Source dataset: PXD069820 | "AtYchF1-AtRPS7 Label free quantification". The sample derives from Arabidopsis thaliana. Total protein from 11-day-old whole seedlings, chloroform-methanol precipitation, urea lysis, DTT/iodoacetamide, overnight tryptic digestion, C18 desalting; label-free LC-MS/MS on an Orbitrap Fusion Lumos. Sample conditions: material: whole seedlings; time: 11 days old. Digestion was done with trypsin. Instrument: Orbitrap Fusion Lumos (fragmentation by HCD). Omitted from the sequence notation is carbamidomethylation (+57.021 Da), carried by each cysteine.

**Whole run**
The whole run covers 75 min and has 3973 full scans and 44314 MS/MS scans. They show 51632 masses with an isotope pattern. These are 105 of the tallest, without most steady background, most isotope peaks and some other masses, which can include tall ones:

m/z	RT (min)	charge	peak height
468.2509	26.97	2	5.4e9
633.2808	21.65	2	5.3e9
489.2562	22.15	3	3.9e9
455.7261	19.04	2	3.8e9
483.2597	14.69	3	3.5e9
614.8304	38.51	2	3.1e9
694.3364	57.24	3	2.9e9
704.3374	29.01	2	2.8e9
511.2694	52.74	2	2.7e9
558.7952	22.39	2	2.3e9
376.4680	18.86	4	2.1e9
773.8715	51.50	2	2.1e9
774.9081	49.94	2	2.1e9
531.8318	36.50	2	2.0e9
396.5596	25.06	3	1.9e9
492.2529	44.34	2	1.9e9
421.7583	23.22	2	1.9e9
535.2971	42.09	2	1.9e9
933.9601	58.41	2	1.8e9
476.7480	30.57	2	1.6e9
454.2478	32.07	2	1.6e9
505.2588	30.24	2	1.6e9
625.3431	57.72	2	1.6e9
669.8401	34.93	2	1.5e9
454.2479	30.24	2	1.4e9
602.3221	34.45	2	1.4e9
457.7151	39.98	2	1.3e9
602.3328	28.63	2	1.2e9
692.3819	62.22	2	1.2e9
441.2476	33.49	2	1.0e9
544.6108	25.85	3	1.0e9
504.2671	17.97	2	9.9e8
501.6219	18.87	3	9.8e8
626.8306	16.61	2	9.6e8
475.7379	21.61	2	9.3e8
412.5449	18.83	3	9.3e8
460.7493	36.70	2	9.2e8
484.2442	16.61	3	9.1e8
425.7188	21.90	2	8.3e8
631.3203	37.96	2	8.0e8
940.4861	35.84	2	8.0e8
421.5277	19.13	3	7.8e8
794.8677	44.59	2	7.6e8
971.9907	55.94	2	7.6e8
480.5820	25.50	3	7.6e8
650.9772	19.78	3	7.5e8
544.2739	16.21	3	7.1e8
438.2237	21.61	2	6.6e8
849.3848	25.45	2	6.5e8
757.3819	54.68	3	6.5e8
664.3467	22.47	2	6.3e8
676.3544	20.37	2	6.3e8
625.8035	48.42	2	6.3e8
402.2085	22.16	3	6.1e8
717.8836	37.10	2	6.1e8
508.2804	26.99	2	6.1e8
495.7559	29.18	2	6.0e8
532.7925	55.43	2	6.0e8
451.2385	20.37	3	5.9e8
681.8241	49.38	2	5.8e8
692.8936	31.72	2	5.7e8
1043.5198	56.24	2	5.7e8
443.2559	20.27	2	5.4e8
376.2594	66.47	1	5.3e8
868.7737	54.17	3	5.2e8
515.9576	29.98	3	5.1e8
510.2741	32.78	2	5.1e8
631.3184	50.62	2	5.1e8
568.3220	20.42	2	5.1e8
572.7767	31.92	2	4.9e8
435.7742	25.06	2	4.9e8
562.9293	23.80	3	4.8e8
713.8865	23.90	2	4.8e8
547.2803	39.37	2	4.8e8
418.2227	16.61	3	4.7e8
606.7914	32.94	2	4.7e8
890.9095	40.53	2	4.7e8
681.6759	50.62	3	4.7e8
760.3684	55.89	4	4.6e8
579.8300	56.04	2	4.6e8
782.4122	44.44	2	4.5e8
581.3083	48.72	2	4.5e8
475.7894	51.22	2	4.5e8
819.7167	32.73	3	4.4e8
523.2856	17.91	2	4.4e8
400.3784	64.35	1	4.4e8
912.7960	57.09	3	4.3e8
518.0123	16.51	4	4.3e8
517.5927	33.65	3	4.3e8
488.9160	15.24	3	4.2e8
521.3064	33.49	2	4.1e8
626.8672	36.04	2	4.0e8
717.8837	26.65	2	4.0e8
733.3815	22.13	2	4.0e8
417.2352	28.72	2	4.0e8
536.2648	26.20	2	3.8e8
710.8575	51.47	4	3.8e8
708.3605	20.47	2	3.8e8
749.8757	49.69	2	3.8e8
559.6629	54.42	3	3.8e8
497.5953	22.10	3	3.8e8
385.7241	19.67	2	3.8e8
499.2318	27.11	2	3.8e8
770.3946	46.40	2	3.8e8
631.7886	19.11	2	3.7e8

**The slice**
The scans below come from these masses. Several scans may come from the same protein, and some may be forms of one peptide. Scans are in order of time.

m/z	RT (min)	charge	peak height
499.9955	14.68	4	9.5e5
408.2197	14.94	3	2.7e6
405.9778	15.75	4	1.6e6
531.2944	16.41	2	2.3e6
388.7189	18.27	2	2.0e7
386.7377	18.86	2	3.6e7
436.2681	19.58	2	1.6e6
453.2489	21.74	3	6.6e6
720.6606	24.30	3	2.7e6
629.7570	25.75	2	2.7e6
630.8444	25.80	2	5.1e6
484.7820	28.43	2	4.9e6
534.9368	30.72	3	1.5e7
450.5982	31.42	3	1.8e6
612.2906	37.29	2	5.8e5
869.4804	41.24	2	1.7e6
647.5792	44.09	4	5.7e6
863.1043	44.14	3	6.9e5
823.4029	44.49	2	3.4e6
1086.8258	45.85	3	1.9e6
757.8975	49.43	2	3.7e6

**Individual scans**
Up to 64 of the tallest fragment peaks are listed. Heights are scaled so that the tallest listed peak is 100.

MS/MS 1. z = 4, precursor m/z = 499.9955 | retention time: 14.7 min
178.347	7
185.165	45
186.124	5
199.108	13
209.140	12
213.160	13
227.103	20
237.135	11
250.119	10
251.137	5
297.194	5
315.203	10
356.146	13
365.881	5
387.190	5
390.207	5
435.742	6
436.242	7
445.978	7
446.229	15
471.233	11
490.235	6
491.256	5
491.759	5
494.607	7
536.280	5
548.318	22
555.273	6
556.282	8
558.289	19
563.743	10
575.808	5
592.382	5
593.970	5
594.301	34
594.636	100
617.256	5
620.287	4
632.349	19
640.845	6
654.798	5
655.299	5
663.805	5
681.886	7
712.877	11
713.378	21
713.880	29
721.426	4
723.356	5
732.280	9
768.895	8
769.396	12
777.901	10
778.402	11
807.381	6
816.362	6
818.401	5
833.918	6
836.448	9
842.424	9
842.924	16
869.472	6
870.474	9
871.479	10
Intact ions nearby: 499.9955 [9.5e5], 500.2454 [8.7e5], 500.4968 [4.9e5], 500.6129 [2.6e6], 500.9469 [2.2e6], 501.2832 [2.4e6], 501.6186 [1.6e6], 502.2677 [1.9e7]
Putative IDs: {"TREDDDEHKISIGPQEK": "90%"}
Source protein: Transmembrane protein (AXX17_At2g32450, A0A178VR57)
Peak identities:
y4++: 251.137
y3-NH3: 387.190
y8++: 436.242
y5: 558.289
b9++: 563.743
b5: 617.256
b10++: 620.287
b11-H2O++: 654.798
b11-NH3++: 655.299
b11++: 663.805
b6: 732.280
y8: 871.479

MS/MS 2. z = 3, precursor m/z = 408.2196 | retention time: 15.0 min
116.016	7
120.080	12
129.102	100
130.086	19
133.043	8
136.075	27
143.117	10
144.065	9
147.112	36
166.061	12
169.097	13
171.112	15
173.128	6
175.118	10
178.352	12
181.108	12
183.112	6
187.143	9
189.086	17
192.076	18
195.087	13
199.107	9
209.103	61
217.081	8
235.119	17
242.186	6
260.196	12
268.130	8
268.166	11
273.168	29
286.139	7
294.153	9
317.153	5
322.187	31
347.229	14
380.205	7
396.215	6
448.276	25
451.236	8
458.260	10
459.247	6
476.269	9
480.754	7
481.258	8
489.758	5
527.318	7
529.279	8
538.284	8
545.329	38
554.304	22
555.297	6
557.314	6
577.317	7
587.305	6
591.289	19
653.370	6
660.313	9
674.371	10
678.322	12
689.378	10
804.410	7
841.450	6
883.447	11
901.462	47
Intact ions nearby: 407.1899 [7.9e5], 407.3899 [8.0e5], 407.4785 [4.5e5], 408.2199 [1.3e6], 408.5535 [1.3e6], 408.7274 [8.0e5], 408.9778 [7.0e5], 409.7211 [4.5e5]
Putative IDs: {"IAHPDGSPTSLK": "99%"}
Source protein: Carbohydrate-binding-like fold (AN1_LOCUS16616, A0A654FK49)
Peak identities:
y1-H2O: 129.102
y1-NH3: 130.086
y1: 147.112
y2-H2O: 242.186
y2: 260.196
internal-SPT-H2O: 268.130
y5++: 273.168
internal-SPT: 286.139
b3: 322.187
y3: 347.229
y4: 448.276
y9++: 451.236
y5-H2O: 527.318
y5: 545.329
b6: 591.289
b7-H2O: 660.313
b7: 678.322
y7: 689.378
y8: 804.410
y9-H2O: 883.447
y9: 901.462
Likely also present: DTLKVPHTSVGGGHVK, charge 4, m/z 408.73; its peaks: b2 217.081, b4 458.260, y6 554.304, y7 653.370, y9 841.450

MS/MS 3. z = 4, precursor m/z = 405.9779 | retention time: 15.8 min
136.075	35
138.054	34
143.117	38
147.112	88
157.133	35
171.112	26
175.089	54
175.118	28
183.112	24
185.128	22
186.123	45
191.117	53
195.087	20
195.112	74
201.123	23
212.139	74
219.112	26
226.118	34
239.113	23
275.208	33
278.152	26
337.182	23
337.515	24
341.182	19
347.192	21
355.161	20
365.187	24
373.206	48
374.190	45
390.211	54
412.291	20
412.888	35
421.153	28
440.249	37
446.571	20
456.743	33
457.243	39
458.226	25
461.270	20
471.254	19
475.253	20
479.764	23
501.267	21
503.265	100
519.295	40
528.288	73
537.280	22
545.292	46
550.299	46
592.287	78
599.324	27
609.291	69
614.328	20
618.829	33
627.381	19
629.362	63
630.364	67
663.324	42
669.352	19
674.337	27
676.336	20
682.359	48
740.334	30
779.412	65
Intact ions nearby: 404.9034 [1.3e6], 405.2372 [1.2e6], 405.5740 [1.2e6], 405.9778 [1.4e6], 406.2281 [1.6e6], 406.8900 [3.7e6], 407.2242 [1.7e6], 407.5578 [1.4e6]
Putative IDs: {"VALTHGPTNVKPQMK": "99%"}
Source protein: Carbohydrate-binding-like fold (AN1_LOCUS16616, A0A654FK49)
Peak identities:
a2: 143.117
y1: 147.112
b2: 171.112
y2: 278.152
y11+++: 412.888
y12+++: 446.571
y4: 503.265
y10++: 550.299
y5-NH3: 614.328
y11++: 618.829
y12++: 669.352

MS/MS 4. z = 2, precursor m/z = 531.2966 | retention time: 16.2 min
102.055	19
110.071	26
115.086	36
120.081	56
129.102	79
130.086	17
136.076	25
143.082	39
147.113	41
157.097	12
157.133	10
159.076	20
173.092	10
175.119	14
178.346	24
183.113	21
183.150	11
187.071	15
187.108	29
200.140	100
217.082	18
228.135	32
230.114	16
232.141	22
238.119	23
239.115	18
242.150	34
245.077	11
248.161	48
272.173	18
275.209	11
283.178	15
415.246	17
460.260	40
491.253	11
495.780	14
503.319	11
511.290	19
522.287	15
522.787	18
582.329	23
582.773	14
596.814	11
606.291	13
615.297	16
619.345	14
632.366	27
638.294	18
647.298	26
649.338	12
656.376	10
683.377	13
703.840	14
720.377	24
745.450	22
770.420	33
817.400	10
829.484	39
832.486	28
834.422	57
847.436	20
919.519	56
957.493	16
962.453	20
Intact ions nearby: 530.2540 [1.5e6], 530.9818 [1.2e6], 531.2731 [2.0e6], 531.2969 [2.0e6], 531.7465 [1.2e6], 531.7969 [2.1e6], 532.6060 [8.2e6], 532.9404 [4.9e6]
Putative IDs: {"AASSLEEVKK": "99%"}
Source protein: Succinate--CoA ligase [ADP-forming] subunit beta, mitochondrial (At2g20420, O82662)
Peak identities:
immonium E: 102.055
a2: 115.086
y1-H2O: 129.102
y1-NH3: 130.086
b2: 143.082
y1: 147.113
b3: 230.114
y2: 275.209
y8++: 460.260
y9++: 495.780
y4: 503.319
parent-H2O++: 522.287
parent-NH3++: 522.787
y5: 632.366
y6: 745.450
y7: 832.486
y8: 919.519

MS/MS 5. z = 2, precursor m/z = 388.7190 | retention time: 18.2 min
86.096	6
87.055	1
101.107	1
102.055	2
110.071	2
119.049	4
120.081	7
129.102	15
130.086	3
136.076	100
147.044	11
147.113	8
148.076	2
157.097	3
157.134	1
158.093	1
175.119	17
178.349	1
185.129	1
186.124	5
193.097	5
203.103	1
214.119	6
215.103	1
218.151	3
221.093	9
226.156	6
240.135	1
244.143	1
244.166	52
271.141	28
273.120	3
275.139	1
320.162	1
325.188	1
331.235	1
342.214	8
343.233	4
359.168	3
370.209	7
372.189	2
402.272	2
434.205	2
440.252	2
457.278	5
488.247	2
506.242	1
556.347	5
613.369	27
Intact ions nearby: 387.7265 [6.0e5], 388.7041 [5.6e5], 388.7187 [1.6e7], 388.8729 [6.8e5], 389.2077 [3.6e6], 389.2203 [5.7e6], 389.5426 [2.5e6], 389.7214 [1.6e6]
Putative IDs: {"YGVNVPK": "99%"}
Source protein: Succinate--CoA ligase [ADP-forming] subunit beta, mitochondrial (At2g20420, O82662)
Peak identities:
immonium N: 87.055
immonium K: 101.107
y1-H2O: 129.102
y1-NH3: 130.086
immonium Y: 136.076
y1: 147.113
internal-GV: 157.097
internal-VN-CO: 186.124
a2: 193.097
internal-VN: 214.119
b2: 221.093
y2-H2O: 226.156
y2: 244.166
internal-GVN: 271.141
b3: 320.162
y3: 343.233
internal-GVNV: 370.209
b4: 434.205
y4-NH3: 440.252
y4: 457.278
y5: 556.347
y6: 613.369

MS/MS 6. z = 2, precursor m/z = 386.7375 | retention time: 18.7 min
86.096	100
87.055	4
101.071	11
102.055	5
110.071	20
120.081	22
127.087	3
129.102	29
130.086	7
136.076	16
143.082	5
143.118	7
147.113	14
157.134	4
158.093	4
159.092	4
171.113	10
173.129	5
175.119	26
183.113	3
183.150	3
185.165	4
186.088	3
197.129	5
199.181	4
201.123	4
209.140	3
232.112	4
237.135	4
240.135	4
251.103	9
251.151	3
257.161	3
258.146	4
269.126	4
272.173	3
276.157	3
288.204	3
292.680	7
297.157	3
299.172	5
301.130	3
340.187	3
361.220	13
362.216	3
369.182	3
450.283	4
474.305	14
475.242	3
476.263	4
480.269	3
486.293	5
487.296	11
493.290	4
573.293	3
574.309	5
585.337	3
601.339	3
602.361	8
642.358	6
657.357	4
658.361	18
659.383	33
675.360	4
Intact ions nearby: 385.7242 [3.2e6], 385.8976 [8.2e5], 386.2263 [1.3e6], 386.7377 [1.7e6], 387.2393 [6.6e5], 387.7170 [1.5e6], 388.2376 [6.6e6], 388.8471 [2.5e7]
Putative IDs: {"LGQISVR": "99%"}
Source protein: Carbohydrate-binding-like fold (AN1_LOCUS16616, A0A654FK49)
Peak identities:
immonium L/I: 86.096
immonium Q: 101.071
a2: 143.118
y1-NH3: 158.093
b2: 171.113
internal-IS-CO: 173.129
y1: 175.119
internal-IS-H2O: 183.113
internal-GQ: 186.088
internal-IS: 201.123
y2-NH3: 257.161
y5-H2O++: 292.680
b3: 299.172
y3: 361.220
y4: 474.305
y5-NH3: 585.337
y5: 602.361
y6-NH3: 642.358
y6: 659.383

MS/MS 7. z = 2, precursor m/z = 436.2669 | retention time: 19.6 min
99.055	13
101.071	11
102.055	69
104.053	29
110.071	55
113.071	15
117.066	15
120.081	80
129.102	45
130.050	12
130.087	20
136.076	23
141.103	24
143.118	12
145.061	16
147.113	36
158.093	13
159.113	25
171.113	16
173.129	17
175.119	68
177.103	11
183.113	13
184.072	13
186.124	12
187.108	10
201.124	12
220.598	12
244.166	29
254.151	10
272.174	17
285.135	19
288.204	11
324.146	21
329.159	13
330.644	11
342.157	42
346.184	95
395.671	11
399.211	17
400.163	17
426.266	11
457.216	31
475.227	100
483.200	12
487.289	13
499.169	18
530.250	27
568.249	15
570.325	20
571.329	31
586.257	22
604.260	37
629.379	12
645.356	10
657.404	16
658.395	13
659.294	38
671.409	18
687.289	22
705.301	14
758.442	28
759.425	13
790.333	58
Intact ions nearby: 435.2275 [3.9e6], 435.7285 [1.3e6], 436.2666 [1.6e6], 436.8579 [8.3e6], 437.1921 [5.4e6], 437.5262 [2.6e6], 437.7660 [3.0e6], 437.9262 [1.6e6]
Putative IDs: {"LSALAATPK": "90%"}
Source protein: Carbohydrate-binding-like fold (AN1_LOCUS16616, A0A654FK49)
Peak identities:
y1-H2O: 129.102
y1-NH3: 130.087
y1: 147.113
a2: 173.129
b2-H2O: 183.113
b2: 201.124
y2: 244.166
b3-H2O: 254.151
y5: 487.289
y7: 671.409
y8: 758.442

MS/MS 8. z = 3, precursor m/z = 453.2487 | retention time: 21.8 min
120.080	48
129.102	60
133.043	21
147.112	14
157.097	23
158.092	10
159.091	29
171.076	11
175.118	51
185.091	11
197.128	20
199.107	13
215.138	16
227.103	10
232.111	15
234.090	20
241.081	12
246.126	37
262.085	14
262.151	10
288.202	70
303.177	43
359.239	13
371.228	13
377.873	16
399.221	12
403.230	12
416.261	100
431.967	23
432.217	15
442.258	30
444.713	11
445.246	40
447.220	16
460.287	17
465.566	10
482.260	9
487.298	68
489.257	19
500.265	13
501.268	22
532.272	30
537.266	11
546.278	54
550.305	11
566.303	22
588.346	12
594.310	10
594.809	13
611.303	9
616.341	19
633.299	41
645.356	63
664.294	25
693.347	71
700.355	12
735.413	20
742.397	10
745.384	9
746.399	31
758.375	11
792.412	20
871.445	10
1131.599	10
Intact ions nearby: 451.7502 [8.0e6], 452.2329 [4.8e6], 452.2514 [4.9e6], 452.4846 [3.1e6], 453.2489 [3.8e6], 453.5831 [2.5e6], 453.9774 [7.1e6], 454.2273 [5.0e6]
Putative IDs: {"IKEIEEEAGALR": "98%"}
Source protein: Polyadenylate-binding protein 1 (PABN1, Q93VI4)
Peak identities:
y1-NH3: 158.092
y1: 175.118
y2: 288.202
y3: 359.239
b3: 371.228
y4: 416.261
y5: 487.298
y6: 616.341
b6: 742.397
y7: 745.384
b7: 871.445
Likely also present: SPETEHPNKVFGWGAR, charge 4, m/z 453.73; its peaks: b2 185.091, y3 303.177, y4 489.257, y5 546.278, y6 693.347, y7 792.412, y10 1131.599

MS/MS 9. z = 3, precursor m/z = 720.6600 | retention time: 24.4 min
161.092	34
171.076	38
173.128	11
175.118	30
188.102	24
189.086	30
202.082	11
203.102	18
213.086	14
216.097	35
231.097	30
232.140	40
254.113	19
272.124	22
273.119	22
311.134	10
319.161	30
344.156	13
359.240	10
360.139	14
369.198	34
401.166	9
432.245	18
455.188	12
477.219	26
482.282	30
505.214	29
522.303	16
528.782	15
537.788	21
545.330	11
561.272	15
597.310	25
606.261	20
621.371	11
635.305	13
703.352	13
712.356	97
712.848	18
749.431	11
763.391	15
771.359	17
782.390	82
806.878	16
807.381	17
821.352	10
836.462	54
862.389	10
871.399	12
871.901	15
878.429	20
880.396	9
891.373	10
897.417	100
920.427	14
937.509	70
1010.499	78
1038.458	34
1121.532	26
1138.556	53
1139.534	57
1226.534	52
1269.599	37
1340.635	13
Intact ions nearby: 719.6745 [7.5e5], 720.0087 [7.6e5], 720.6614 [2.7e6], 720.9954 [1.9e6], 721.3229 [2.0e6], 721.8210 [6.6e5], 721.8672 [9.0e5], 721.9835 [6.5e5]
Putative IDs: {"TSTEEASNAMQLDGQDLHGR": "99%"}
Source protein: Glycine-rich RNA-binding protein 5, mitochondrial (RBG5, Q9C909)
Peak identities:
a2: 161.092
b2-H2O: 171.076
y1: 175.118
b2: 189.086
internal-SN: 202.082
internal-TE-CO: 203.102
internal-TE-H2O: 213.086
internal-TE: 231.097
y2: 232.140
b3-H2O: 272.124
internal-ASN: 273.119
internal-ASNA: 344.156
internal-TEE: 360.139
y3: 369.198
b4-H2O: 401.166
y4: 482.282
y10-NH3++: 561.272
y5: 597.310
y11++: 635.305
y14++: 771.359
y7: 782.390
y15++: 806.878
y15++ 13C: 807.381
y16-H2O++: 862.389
y16++: 871.399
y16++ 13C: 871.901
y8-NH3: 880.396
b9: 891.373
y8: 897.417
y9: 1010.499
y10-NH3: 1121.532
y10: 1138.556
y11: 1269.599
y12: 1340.635

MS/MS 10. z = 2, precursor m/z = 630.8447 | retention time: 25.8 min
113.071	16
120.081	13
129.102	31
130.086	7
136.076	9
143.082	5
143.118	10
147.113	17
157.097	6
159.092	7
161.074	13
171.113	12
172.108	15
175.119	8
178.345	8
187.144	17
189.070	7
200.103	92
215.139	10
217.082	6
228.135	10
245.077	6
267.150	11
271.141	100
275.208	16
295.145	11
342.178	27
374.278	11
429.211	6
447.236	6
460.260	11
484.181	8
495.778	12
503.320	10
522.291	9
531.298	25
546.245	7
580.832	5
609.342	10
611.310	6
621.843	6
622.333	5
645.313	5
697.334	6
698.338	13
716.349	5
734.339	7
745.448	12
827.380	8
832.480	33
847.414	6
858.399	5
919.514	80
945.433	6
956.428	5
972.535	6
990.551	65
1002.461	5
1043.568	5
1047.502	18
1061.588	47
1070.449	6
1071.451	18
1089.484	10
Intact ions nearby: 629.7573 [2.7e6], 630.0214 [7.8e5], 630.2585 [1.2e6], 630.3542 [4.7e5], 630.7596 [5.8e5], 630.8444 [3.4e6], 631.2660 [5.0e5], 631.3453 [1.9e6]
Relative to scan 4, the neutral mass is about 199.10 Da heavier. The peaks in common include that scan's y1, y2, y4, y6, y7, y8, y8++ and y9++. Shifted by that mass: that scan's b2 to 342.178 (b4 here), b3 to 429.211 (b5 here).
Putative IDs: {"(carb)-GVAASSLEEVKK": "85%"}
Source protein: Succinate--CoA ligase [ADP-forming] subunit beta, mitochondrial (At2g20420, O82662)
Peak identities:
y1-H2O: 129.102
y1-NH3: 130.086
internal-AA: 143.082
internal-VA-CO: 143.118
y1: 147.113
internal-VA: 171.113
a2: 172.108
b2: 200.103
b3: 271.141
y2: 275.208
b4: 342.178
y3: 374.278
b5: 429.211
y8++: 460.260
y9++: 495.778
y4: 503.320
y10-H2O++: 522.291
y10++: 531.298
y11++: 580.832
parent-H2O++: 621.843
parent-NH3++: 622.333
y6: 745.448
y7: 832.480
y8: 919.514
y9-H2O: 972.535
y9: 990.551
y10-H2O: 1043.568
y10: 1061.588

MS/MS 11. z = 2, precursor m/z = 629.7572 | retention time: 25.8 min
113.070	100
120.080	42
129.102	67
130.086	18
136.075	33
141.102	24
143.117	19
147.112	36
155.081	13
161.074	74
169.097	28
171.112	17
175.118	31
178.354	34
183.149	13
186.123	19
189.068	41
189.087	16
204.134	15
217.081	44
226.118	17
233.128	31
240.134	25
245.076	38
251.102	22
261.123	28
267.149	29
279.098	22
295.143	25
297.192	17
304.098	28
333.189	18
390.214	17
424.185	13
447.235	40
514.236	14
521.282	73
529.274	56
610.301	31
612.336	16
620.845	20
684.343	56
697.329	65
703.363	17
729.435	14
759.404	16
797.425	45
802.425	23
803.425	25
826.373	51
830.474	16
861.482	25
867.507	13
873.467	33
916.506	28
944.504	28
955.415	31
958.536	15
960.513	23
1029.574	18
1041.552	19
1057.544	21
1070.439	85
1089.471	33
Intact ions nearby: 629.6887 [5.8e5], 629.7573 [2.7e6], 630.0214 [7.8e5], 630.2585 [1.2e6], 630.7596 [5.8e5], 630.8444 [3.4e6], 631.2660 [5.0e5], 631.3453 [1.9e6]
Putative IDs: {"GMDEESYGGWK": "99%"}
Source protein: 16 kDa phloem protein 2 (PP16-2, Q9C8S6)
Peak identities:
y1-H2O: 129.102
y1-NH3: 130.086
immonium Y: 136.075
y1: 147.112
a2: 161.074
b2: 189.068
b3: 304.098
y2: 333.189
y3: 390.214
y4: 447.235
y5: 610.301
y6: 697.329
y7: 826.373
y8: 955.415
y9: 1070.439

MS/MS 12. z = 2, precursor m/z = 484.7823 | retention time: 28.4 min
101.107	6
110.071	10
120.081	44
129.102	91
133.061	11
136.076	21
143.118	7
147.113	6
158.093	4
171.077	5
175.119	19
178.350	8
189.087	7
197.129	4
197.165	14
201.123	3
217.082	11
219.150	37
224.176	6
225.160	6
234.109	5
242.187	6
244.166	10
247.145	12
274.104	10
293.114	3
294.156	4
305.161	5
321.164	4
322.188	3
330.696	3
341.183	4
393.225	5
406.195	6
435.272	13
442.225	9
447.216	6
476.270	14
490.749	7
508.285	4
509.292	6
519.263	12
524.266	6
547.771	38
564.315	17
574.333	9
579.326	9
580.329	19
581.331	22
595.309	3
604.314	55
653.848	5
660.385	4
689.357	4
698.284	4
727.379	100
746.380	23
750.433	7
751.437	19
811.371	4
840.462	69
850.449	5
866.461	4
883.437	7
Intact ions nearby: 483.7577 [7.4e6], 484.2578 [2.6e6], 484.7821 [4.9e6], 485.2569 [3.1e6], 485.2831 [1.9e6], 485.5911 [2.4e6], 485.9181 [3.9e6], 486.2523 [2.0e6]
Putative IDs: {"KLYELFR": "99%"}
Source protein: Succinate--CoA ligase [ADP-forming] subunit beta, mitochondrial (At2g20420, O82662)
Peak identities:
a1: 101.107
immonium F: 120.081
immonium Y: 136.076
y1-NH3: 158.093
y1: 175.119
b2-H2O: 224.176
b2-NH3: 225.160
b2: 242.187
y2-NH3: 305.161
y2: 322.188
internal-LYE: 406.195
y3: 435.272
parent-NH3++: 476.270
y4: 564.315
y5: 727.379
y6: 840.462
Likely also present: FVIGGPHGDAGLTGR, charge 3, m/z 485.26; its peaks: b2 247.145, y6 574.333, y7 689.357, y8 746.380, y9 883.437

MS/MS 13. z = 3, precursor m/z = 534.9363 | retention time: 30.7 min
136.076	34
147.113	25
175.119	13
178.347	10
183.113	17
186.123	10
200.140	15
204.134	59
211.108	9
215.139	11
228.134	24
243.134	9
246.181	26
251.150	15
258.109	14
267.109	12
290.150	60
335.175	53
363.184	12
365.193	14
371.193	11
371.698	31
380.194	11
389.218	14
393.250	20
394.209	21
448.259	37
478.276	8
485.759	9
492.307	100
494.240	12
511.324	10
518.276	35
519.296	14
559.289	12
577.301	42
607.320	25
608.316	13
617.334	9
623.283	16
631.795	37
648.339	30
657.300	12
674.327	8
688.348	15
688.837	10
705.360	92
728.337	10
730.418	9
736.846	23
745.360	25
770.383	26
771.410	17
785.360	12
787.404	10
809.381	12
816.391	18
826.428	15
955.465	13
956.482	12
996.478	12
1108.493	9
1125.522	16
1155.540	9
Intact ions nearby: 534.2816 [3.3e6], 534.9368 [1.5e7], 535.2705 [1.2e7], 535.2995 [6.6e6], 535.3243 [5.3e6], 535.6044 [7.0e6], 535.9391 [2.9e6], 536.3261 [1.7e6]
Putative IDs: {"LNIHEYQGAELMGK": "99%"}
Source protein: Succinate--CoA ligase [ADP-forming] subunit beta, mitochondrial (At2g20420, O82662)
Peak identities:
immonium Y: 136.076
y1: 147.113
y2-H2O: 186.123
a2: 200.140
y2: 204.134
b2-NH3: 211.108
internal-EL-CO: 215.139
b2: 228.134
internal-EL: 243.134
internal-IH: 251.150
internal-GAE: 258.109
internal-HE: 267.109
y3: 335.175
internal-NIH: 365.193
internal-GAEL: 371.193
internal-IHE: 380.194
y4: 448.259
b4: 478.276
internal-NIHE: 494.240
y5-H2O: 559.289
y5: 577.301
b5: 607.320
y11-NH3++: 623.283
y11++: 631.795
y6: 648.339
y7: 705.360
y13-NH3++: 736.846
y13++: 745.360
b6: 770.383
y8-NH3: 816.391
b8: 955.465
y9: 996.478
y10-NH3: 1108.493
y10: 1125.522
b10: 1155.540

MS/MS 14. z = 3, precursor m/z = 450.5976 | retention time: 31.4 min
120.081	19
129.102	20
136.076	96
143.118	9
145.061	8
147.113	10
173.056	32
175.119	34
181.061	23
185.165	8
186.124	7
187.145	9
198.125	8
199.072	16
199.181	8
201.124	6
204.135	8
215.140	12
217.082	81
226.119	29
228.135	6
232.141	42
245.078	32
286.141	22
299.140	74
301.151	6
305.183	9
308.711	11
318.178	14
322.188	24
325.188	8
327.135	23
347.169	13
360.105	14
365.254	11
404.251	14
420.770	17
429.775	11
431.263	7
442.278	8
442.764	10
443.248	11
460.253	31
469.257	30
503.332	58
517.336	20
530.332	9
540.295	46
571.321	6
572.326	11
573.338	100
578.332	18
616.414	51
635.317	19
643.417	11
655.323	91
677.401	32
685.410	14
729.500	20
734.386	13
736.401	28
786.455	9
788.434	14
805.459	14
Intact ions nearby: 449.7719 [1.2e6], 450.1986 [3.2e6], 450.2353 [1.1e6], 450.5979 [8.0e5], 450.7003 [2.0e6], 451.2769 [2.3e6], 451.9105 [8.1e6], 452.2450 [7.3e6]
Putative IDs: {"PHGTLEVVLVSAK": "90%"}
Source protein: 16 kDa phloem protein 2 (PP16-2, Q9C8S6)
Peak identities:
y1-H2O: 129.102
y1: 147.113
y2-NH3: 201.124
y3: 305.183
y4: 404.251
y5: 517.336
b6: 635.317
b7: 734.386
Likely also present: DEDAFFR, charge 2, m/z 450.20; its peaks: y1 175.119, b2 245.078, y2 322.188, b3 360.105, y3 469.257, y4 540.295, y5 655.323

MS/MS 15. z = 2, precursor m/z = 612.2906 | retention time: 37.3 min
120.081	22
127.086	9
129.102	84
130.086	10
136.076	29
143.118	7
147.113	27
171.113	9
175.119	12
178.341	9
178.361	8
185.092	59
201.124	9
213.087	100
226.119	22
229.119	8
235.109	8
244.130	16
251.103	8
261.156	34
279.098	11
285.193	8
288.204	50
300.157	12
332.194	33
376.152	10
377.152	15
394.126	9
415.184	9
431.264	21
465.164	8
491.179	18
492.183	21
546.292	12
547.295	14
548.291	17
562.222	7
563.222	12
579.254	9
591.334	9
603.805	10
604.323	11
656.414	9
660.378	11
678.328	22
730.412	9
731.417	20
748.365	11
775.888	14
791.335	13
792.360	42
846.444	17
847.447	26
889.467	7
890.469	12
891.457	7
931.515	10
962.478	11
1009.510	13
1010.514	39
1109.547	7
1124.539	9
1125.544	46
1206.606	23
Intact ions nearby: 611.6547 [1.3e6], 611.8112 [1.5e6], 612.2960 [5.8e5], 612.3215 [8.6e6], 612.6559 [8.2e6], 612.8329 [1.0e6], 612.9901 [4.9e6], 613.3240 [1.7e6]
Putative IDs: {"KSEETESTGQK": "45%"}
Source protein: Atos-like conserved domain-containing protein (Q9LW21), if the peptide is right
Peak identities:
y1-H2O: 129.102
y1-NH3: 130.086
y1: 147.113
y3: 332.194
b7: 791.335

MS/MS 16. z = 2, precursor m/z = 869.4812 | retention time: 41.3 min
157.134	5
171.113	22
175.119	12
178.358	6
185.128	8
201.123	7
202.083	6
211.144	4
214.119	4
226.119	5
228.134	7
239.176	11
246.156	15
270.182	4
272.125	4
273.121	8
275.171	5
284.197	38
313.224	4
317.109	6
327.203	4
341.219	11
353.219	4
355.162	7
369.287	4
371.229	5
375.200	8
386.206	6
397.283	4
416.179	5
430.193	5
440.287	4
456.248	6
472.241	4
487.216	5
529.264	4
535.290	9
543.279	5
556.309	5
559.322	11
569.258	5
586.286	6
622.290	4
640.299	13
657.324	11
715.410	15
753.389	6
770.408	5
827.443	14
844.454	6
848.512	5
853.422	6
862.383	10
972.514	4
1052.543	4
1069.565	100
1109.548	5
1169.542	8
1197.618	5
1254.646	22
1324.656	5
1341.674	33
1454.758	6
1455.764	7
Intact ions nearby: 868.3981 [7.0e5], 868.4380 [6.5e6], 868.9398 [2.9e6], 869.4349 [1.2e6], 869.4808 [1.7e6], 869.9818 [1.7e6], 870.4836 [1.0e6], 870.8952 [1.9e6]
Putative IDs: {"VALLSGQPQEGVAIEAR": "99%"}
Source protein: Carbohydrate-binding-like fold (AN1_LOCUS16616, A0A654FK49)
Peak identities:
internal-AL-CO: 157.134
b2: 171.113
y1: 175.119
internal-AL: 185.128
internal-LS: 201.123
internal-QP: 226.119
internal-GVA: 228.134
y2: 246.156
internal-SGQ: 273.121
b3: 284.197
internal-GVAI: 341.219
internal-PQE: 355.162
a4: 369.287
internal-LLSG: 371.229
y3: 375.200
internal-LSGQ: 386.206
b4: 397.283
y10++: 535.290
y5: 559.322
y7: 715.410
y8: 844.454
y9: 972.514
y10-NH3: 1052.543
y10: 1069.565
y11: 1197.618
y12: 1254.646
y13-NH3: 1324.656
y13: 1341.674
y14: 1454.758
y14 13C: 1455.764

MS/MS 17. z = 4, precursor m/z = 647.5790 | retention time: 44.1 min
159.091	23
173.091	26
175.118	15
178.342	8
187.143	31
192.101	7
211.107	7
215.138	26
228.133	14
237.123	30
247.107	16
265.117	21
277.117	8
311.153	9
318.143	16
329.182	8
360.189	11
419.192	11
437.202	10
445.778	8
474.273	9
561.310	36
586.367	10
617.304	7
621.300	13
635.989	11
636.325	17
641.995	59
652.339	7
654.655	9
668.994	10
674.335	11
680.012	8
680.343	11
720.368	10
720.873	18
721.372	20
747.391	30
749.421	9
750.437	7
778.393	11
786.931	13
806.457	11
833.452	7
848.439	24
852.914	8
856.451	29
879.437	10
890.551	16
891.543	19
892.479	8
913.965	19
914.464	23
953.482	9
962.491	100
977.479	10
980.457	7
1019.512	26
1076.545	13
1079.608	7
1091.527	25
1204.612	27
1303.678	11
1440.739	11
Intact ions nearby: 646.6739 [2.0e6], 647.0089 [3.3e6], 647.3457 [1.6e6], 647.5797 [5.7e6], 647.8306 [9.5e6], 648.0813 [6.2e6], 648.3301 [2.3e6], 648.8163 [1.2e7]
Putative IDs: {"ATYTLNPDGTIHVLNETWSNGKR": "99%"}
Source protein: Temperature-induced lipocalin-1 (TIL, Q9FGT8)
Peak identities:
immonium W: 159.091
b2: 173.091
y1: 175.118
internal-TL-CO: 187.143
internal-TL: 215.138
internal-LN: 228.133
internal-TY-CO: 237.123
internal-TY-H2O: 247.107
internal-TY: 265.117
b3-H2O: 318.143
internal-TLN: 329.182
b4-H2O: 419.192
b4: 437.202
y4: 474.273
y5: 561.310
internal-PDGTIH: 621.300
y17+++: 641.995
y11++: 652.339
y18+++: 680.012
y18+++ 13C: 680.343
y12++: 720.873
y12++ 13C: 721.372
y6: 747.391
y7: 848.439
y15++: 856.451
y16++: 913.965
y16++ 13C: 914.464
y17-H2O++: 953.482
y17++: 962.491
y8: 977.479
y18++: 1019.512
y9: 1091.527
y10: 1204.612
y11: 1303.678
y12: 1440.739

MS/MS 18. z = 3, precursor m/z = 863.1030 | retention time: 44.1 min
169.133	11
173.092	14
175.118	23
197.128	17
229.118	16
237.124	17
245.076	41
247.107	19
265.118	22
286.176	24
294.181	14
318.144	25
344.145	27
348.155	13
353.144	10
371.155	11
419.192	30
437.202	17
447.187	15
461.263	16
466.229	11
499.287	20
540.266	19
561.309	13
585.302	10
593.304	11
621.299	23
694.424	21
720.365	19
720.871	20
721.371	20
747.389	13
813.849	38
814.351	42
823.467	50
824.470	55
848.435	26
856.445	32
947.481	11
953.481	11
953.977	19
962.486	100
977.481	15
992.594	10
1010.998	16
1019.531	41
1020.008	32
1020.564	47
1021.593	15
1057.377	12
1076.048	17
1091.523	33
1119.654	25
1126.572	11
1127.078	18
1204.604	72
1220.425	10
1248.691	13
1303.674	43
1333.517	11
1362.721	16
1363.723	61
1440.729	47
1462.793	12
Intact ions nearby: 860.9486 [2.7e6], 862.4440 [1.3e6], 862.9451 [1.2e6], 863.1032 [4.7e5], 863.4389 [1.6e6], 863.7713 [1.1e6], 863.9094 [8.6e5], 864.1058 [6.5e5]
Same neutral mass as scan 17, at another charge and at about the same time. The peaks in common include scan 17's y8, y9, y10, y11, y12, y12++, y15++ and y17++.
Putative IDs: {"ATYTLNPDGTIHVLNETWSNGKR": "99%"}
Source protein: Temperature-induced lipocalin-1 (TIL, Q9FGT8)
Peak identities:
b2: 173.092
y1: 175.118
b3-H2O: 318.144
internal-PDGT: 371.155
b4-H2O: 419.192
b4: 437.202
y5: 561.309
internal-PDGTIH: 621.299
y12++: 720.871
y12++ 13C: 721.371
y6: 747.389
y7: 848.435
y15++: 856.445
y17-H2O++: 953.481
y17-NH3++: 953.977
y17++: 962.486
y8: 977.481
y18-NH3++: 1010.998
y19++: 1076.048
y9: 1091.523
y20++: 1126.572
y20++ 13C: 1127.078
y10: 1204.604
y11: 1303.674
y12: 1440.729

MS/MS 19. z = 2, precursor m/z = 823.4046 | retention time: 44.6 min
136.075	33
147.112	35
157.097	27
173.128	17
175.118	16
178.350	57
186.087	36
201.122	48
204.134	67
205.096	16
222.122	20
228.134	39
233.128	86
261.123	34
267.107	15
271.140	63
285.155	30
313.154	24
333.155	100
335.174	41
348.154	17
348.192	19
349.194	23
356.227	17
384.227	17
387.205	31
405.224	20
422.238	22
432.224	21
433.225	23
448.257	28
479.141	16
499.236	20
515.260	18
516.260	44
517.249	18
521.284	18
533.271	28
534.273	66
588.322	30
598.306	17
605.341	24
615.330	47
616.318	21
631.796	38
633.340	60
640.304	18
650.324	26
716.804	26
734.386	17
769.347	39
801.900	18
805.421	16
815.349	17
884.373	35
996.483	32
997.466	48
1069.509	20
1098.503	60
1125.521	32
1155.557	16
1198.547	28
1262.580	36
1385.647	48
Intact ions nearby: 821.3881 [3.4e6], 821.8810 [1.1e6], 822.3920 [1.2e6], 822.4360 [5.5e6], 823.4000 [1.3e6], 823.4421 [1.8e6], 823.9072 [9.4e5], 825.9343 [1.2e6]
Relative to scan 13, this peptide measures about 43.01 Da heavier. The peaks in common include that scan's y1, y2, y3, y4, y9, y10 and y11++. Moved by the same mass: that scan's b2 to 271.140, b4 to 521.284, b5 to 650.324, b10 to 1198.547.
Putative IDs: {"(carb)-LNIHEYQGAELMGK": "80%"}
Source protein: Succinate--CoA ligase [ADP-forming] subunit beta, mitochondrial (At2g20420, O82662), if the peptide is right
Peak identities:
immonium Y: 136.075
y1: 147.112
b1: 157.097
y2: 204.134
b2: 271.140
y3: 335.174
a3: 356.227
b3: 384.227
y4: 448.257
b4: 521.284
y11++: 631.796
b5: 650.324
y9: 996.483
b9: 1069.509
y10: 1125.521
b10: 1198.547
y11: 1262.580

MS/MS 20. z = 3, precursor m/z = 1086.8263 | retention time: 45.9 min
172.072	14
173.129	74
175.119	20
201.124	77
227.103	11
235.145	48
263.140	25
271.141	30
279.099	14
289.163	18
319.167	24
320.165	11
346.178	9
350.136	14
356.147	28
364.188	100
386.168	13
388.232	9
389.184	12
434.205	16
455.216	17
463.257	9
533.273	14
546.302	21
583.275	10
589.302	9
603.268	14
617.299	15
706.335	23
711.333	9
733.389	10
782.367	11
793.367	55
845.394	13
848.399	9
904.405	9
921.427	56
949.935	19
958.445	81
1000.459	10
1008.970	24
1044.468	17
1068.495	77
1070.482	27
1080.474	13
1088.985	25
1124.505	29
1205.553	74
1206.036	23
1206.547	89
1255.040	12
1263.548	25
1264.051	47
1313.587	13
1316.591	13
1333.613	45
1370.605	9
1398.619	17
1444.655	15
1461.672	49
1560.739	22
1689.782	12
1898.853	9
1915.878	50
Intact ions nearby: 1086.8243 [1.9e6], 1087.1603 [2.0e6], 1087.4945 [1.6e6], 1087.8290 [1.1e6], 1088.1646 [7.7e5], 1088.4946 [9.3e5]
Putative IDs: {"SIYVGNVDYACTPEEVQQHFQSCGTVNR": "99%"}
Source protein: Polyadenylate-binding protein 1 (PABN1, Q93VI4)
Peak identities:
internal-GN: 172.072
a2: 173.129
y1: 175.119
b2: 201.124
internal-PE: 227.103
internal-YV-CO: 235.145
internal-YV: 263.140
internal-VGN: 271.141
internal-DY: 279.099
y2: 289.163
internal-YVG: 320.165
b3-H2O: 346.178
internal-DYA: 350.136
internal-PEE: 356.147
b3: 364.188
internal-GNVD: 386.168
y3: 388.232
internal-YVGN: 434.205
internal-PEEV: 455.216
b4: 463.257
y5: 546.302
internal-PEEVQ: 583.275
b6-NH3: 617.299
y6: 706.335
internal-PEEVQQ: 711.333
b7: 733.389
y7: 793.367
y14++: 845.394
y8-NH3: 904.405
y8: 921.427
y16-NH3++: 949.935
y16++: 958.445
y17-NH3++: 1000.459
y17++: 1008.970
y9: 1068.495
y18-NH3++: 1080.474
y18++: 1088.985
y19++: 1124.505
y10: 1205.553
y20++: 1206.036
y10 13C: 1206.547
y21-NH3++: 1255.040
y21++: 1263.548
y21++ 13C: 1264.051
y11-NH3: 1316.591
y11: 1333.613
y24++: 1398.619
y12-NH3: 1444.655
y12: 1461.672
y13: 1560.739
y14: 1689.782
y16-NH3: 1898.853
y16: 1915.878

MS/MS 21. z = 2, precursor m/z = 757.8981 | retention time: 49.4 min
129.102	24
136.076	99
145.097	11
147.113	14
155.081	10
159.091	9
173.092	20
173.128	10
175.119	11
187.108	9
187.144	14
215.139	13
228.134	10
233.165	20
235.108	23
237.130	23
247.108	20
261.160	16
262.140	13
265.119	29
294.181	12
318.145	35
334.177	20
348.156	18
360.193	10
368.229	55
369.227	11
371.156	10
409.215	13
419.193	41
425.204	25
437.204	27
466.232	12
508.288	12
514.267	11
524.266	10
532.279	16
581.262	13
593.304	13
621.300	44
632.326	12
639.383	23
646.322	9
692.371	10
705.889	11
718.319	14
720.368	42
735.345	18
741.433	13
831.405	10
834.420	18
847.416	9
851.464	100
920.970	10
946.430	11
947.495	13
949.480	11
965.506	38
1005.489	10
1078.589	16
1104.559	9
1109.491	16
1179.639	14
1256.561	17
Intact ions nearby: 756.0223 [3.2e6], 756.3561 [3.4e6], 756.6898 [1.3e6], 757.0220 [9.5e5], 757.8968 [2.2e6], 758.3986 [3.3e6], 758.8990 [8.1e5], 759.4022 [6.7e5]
Against scan 17, this peptide measures about 1072.51 Da lighter. Recurring here: that scan's b2 and b4. Moved by the same mass: that scan's y12 to 368.229 (y3 here).
Putative IDs: {"ATYTLNPDGTIHVL": "99%"}
Source protein: Temperature-induced lipocalin-1 (TIL, Q9FGT8)
Peak identities:
immonium Y: 136.076
a2: 145.097
b2-H2O: 155.081
b2: 173.092
internal-TL-CO: 187.144
internal-TL: 215.139
internal-LN: 228.134
internal-TY-H2O: 247.108
internal-TY: 265.119
b3-H2O: 318.145
y3: 368.229
internal-PDGT: 371.156
b4-H2O: 419.193
b4: 437.204
b5-H2O: 532.279
internal-PDGTIH: 621.300
y6: 639.383
b6-H2O: 646.322
y8: 851.464
y9-H2O: 947.495
y9: 965.506
y10: 1078.589
y11: 1179.639

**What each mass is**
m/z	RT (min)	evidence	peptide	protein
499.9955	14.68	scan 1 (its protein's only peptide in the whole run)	TREDDDEHKISIGPQEK	Transmembrane protein (A0A178VR57) (rests on one peptide)
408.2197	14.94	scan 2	IAHPDGSPTSLK	Carbohydrate-binding-like fold (A0A654FK49)
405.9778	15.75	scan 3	VALTHGPTNVKPQMK	Carbohydrate-binding-like fold (A0A654FK49)
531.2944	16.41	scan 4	AASSLEEVKK	At2g20420
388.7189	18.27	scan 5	YGVNVPK	At2g20420
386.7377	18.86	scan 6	LGQISVR	Carbohydrate-binding-like fold (A0A654FK49)
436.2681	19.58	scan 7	LSALAATPK	Carbohydrate-binding-like fold (A0A654FK49)
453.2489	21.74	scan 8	IKEIEEEAGALR	PABN1
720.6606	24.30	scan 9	TSTEEASNAMQLDGQDLHGR	RBG5
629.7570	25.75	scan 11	GMDEESYGGWK	PP16-2
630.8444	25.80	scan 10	(carb)-GVAASSLEEVKK	At2g20420
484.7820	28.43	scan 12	KLYELFR	At2g20420
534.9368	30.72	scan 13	LNIHEYQGAELMGK	At2g20420
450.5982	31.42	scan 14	PHGTLEVVLVSAK	PP16-2
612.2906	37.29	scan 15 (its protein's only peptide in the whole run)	KSEETESTGQK (only a guess)	Atos-like conserved domain-containing protein (Q9LW21), if the peptide is right (rests on one peptide)
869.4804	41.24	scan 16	VALLSGQPQEGVAIEAR	Carbohydrate-binding-like fold (A0A654FK49)
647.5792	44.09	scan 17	ATYTLNPDGTIHVLNETWSNGKR	TIL
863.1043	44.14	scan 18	ATYTLNPDGTIHVLNETWSNGKR	TIL
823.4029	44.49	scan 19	(carb)-LNIHEYQGAELMGK (uncertain)	At2g20420, if the peptide is right
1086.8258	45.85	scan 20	SIYVGNVDYACTPEEVQQHFQSCGTVNR	PABN1
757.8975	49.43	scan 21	ATYTLNPDGTIHVL	TIL

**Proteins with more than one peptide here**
- Scans 2, 3, 6, 7 and 16: 5 peptides of Carbohydrate-binding-like fold (AN1_LOCUS16616, A0A654FK49). These scans cover residues 428-442, 461-469, 608-619, 853-859 and 948-964 of its 1197 residues.
- Scans 4, 5, 10, 12 and 13: 5 peptides of Succinate--CoA ligase [ADP-forming] subunit beta, mitochondrial (At2g20420, O82662). These scans cover residues 27-59 and 217-223 of its 421 residues. Scan 19 may belong here too.
- Scans 8 and 20: 2 peptides of Polyadenylate-binding protein 1 (PABN1, Q93VI4). These scans cover residues 61-72 and 104-131 of its 227 residues.
- Scans 11 and 14: 2 peptides of 16 kDa phloem protein 2 (PP16-2, Q9C8S6). These scans cover residues 2-14 and 131-141 of its 147 residues.
- Scans 17, 18 and 21: 2 peptides of Temperature-induced lipocalin-1 (TIL, Q9FGT8). These scans cover residues 42-64 of its 186 residues.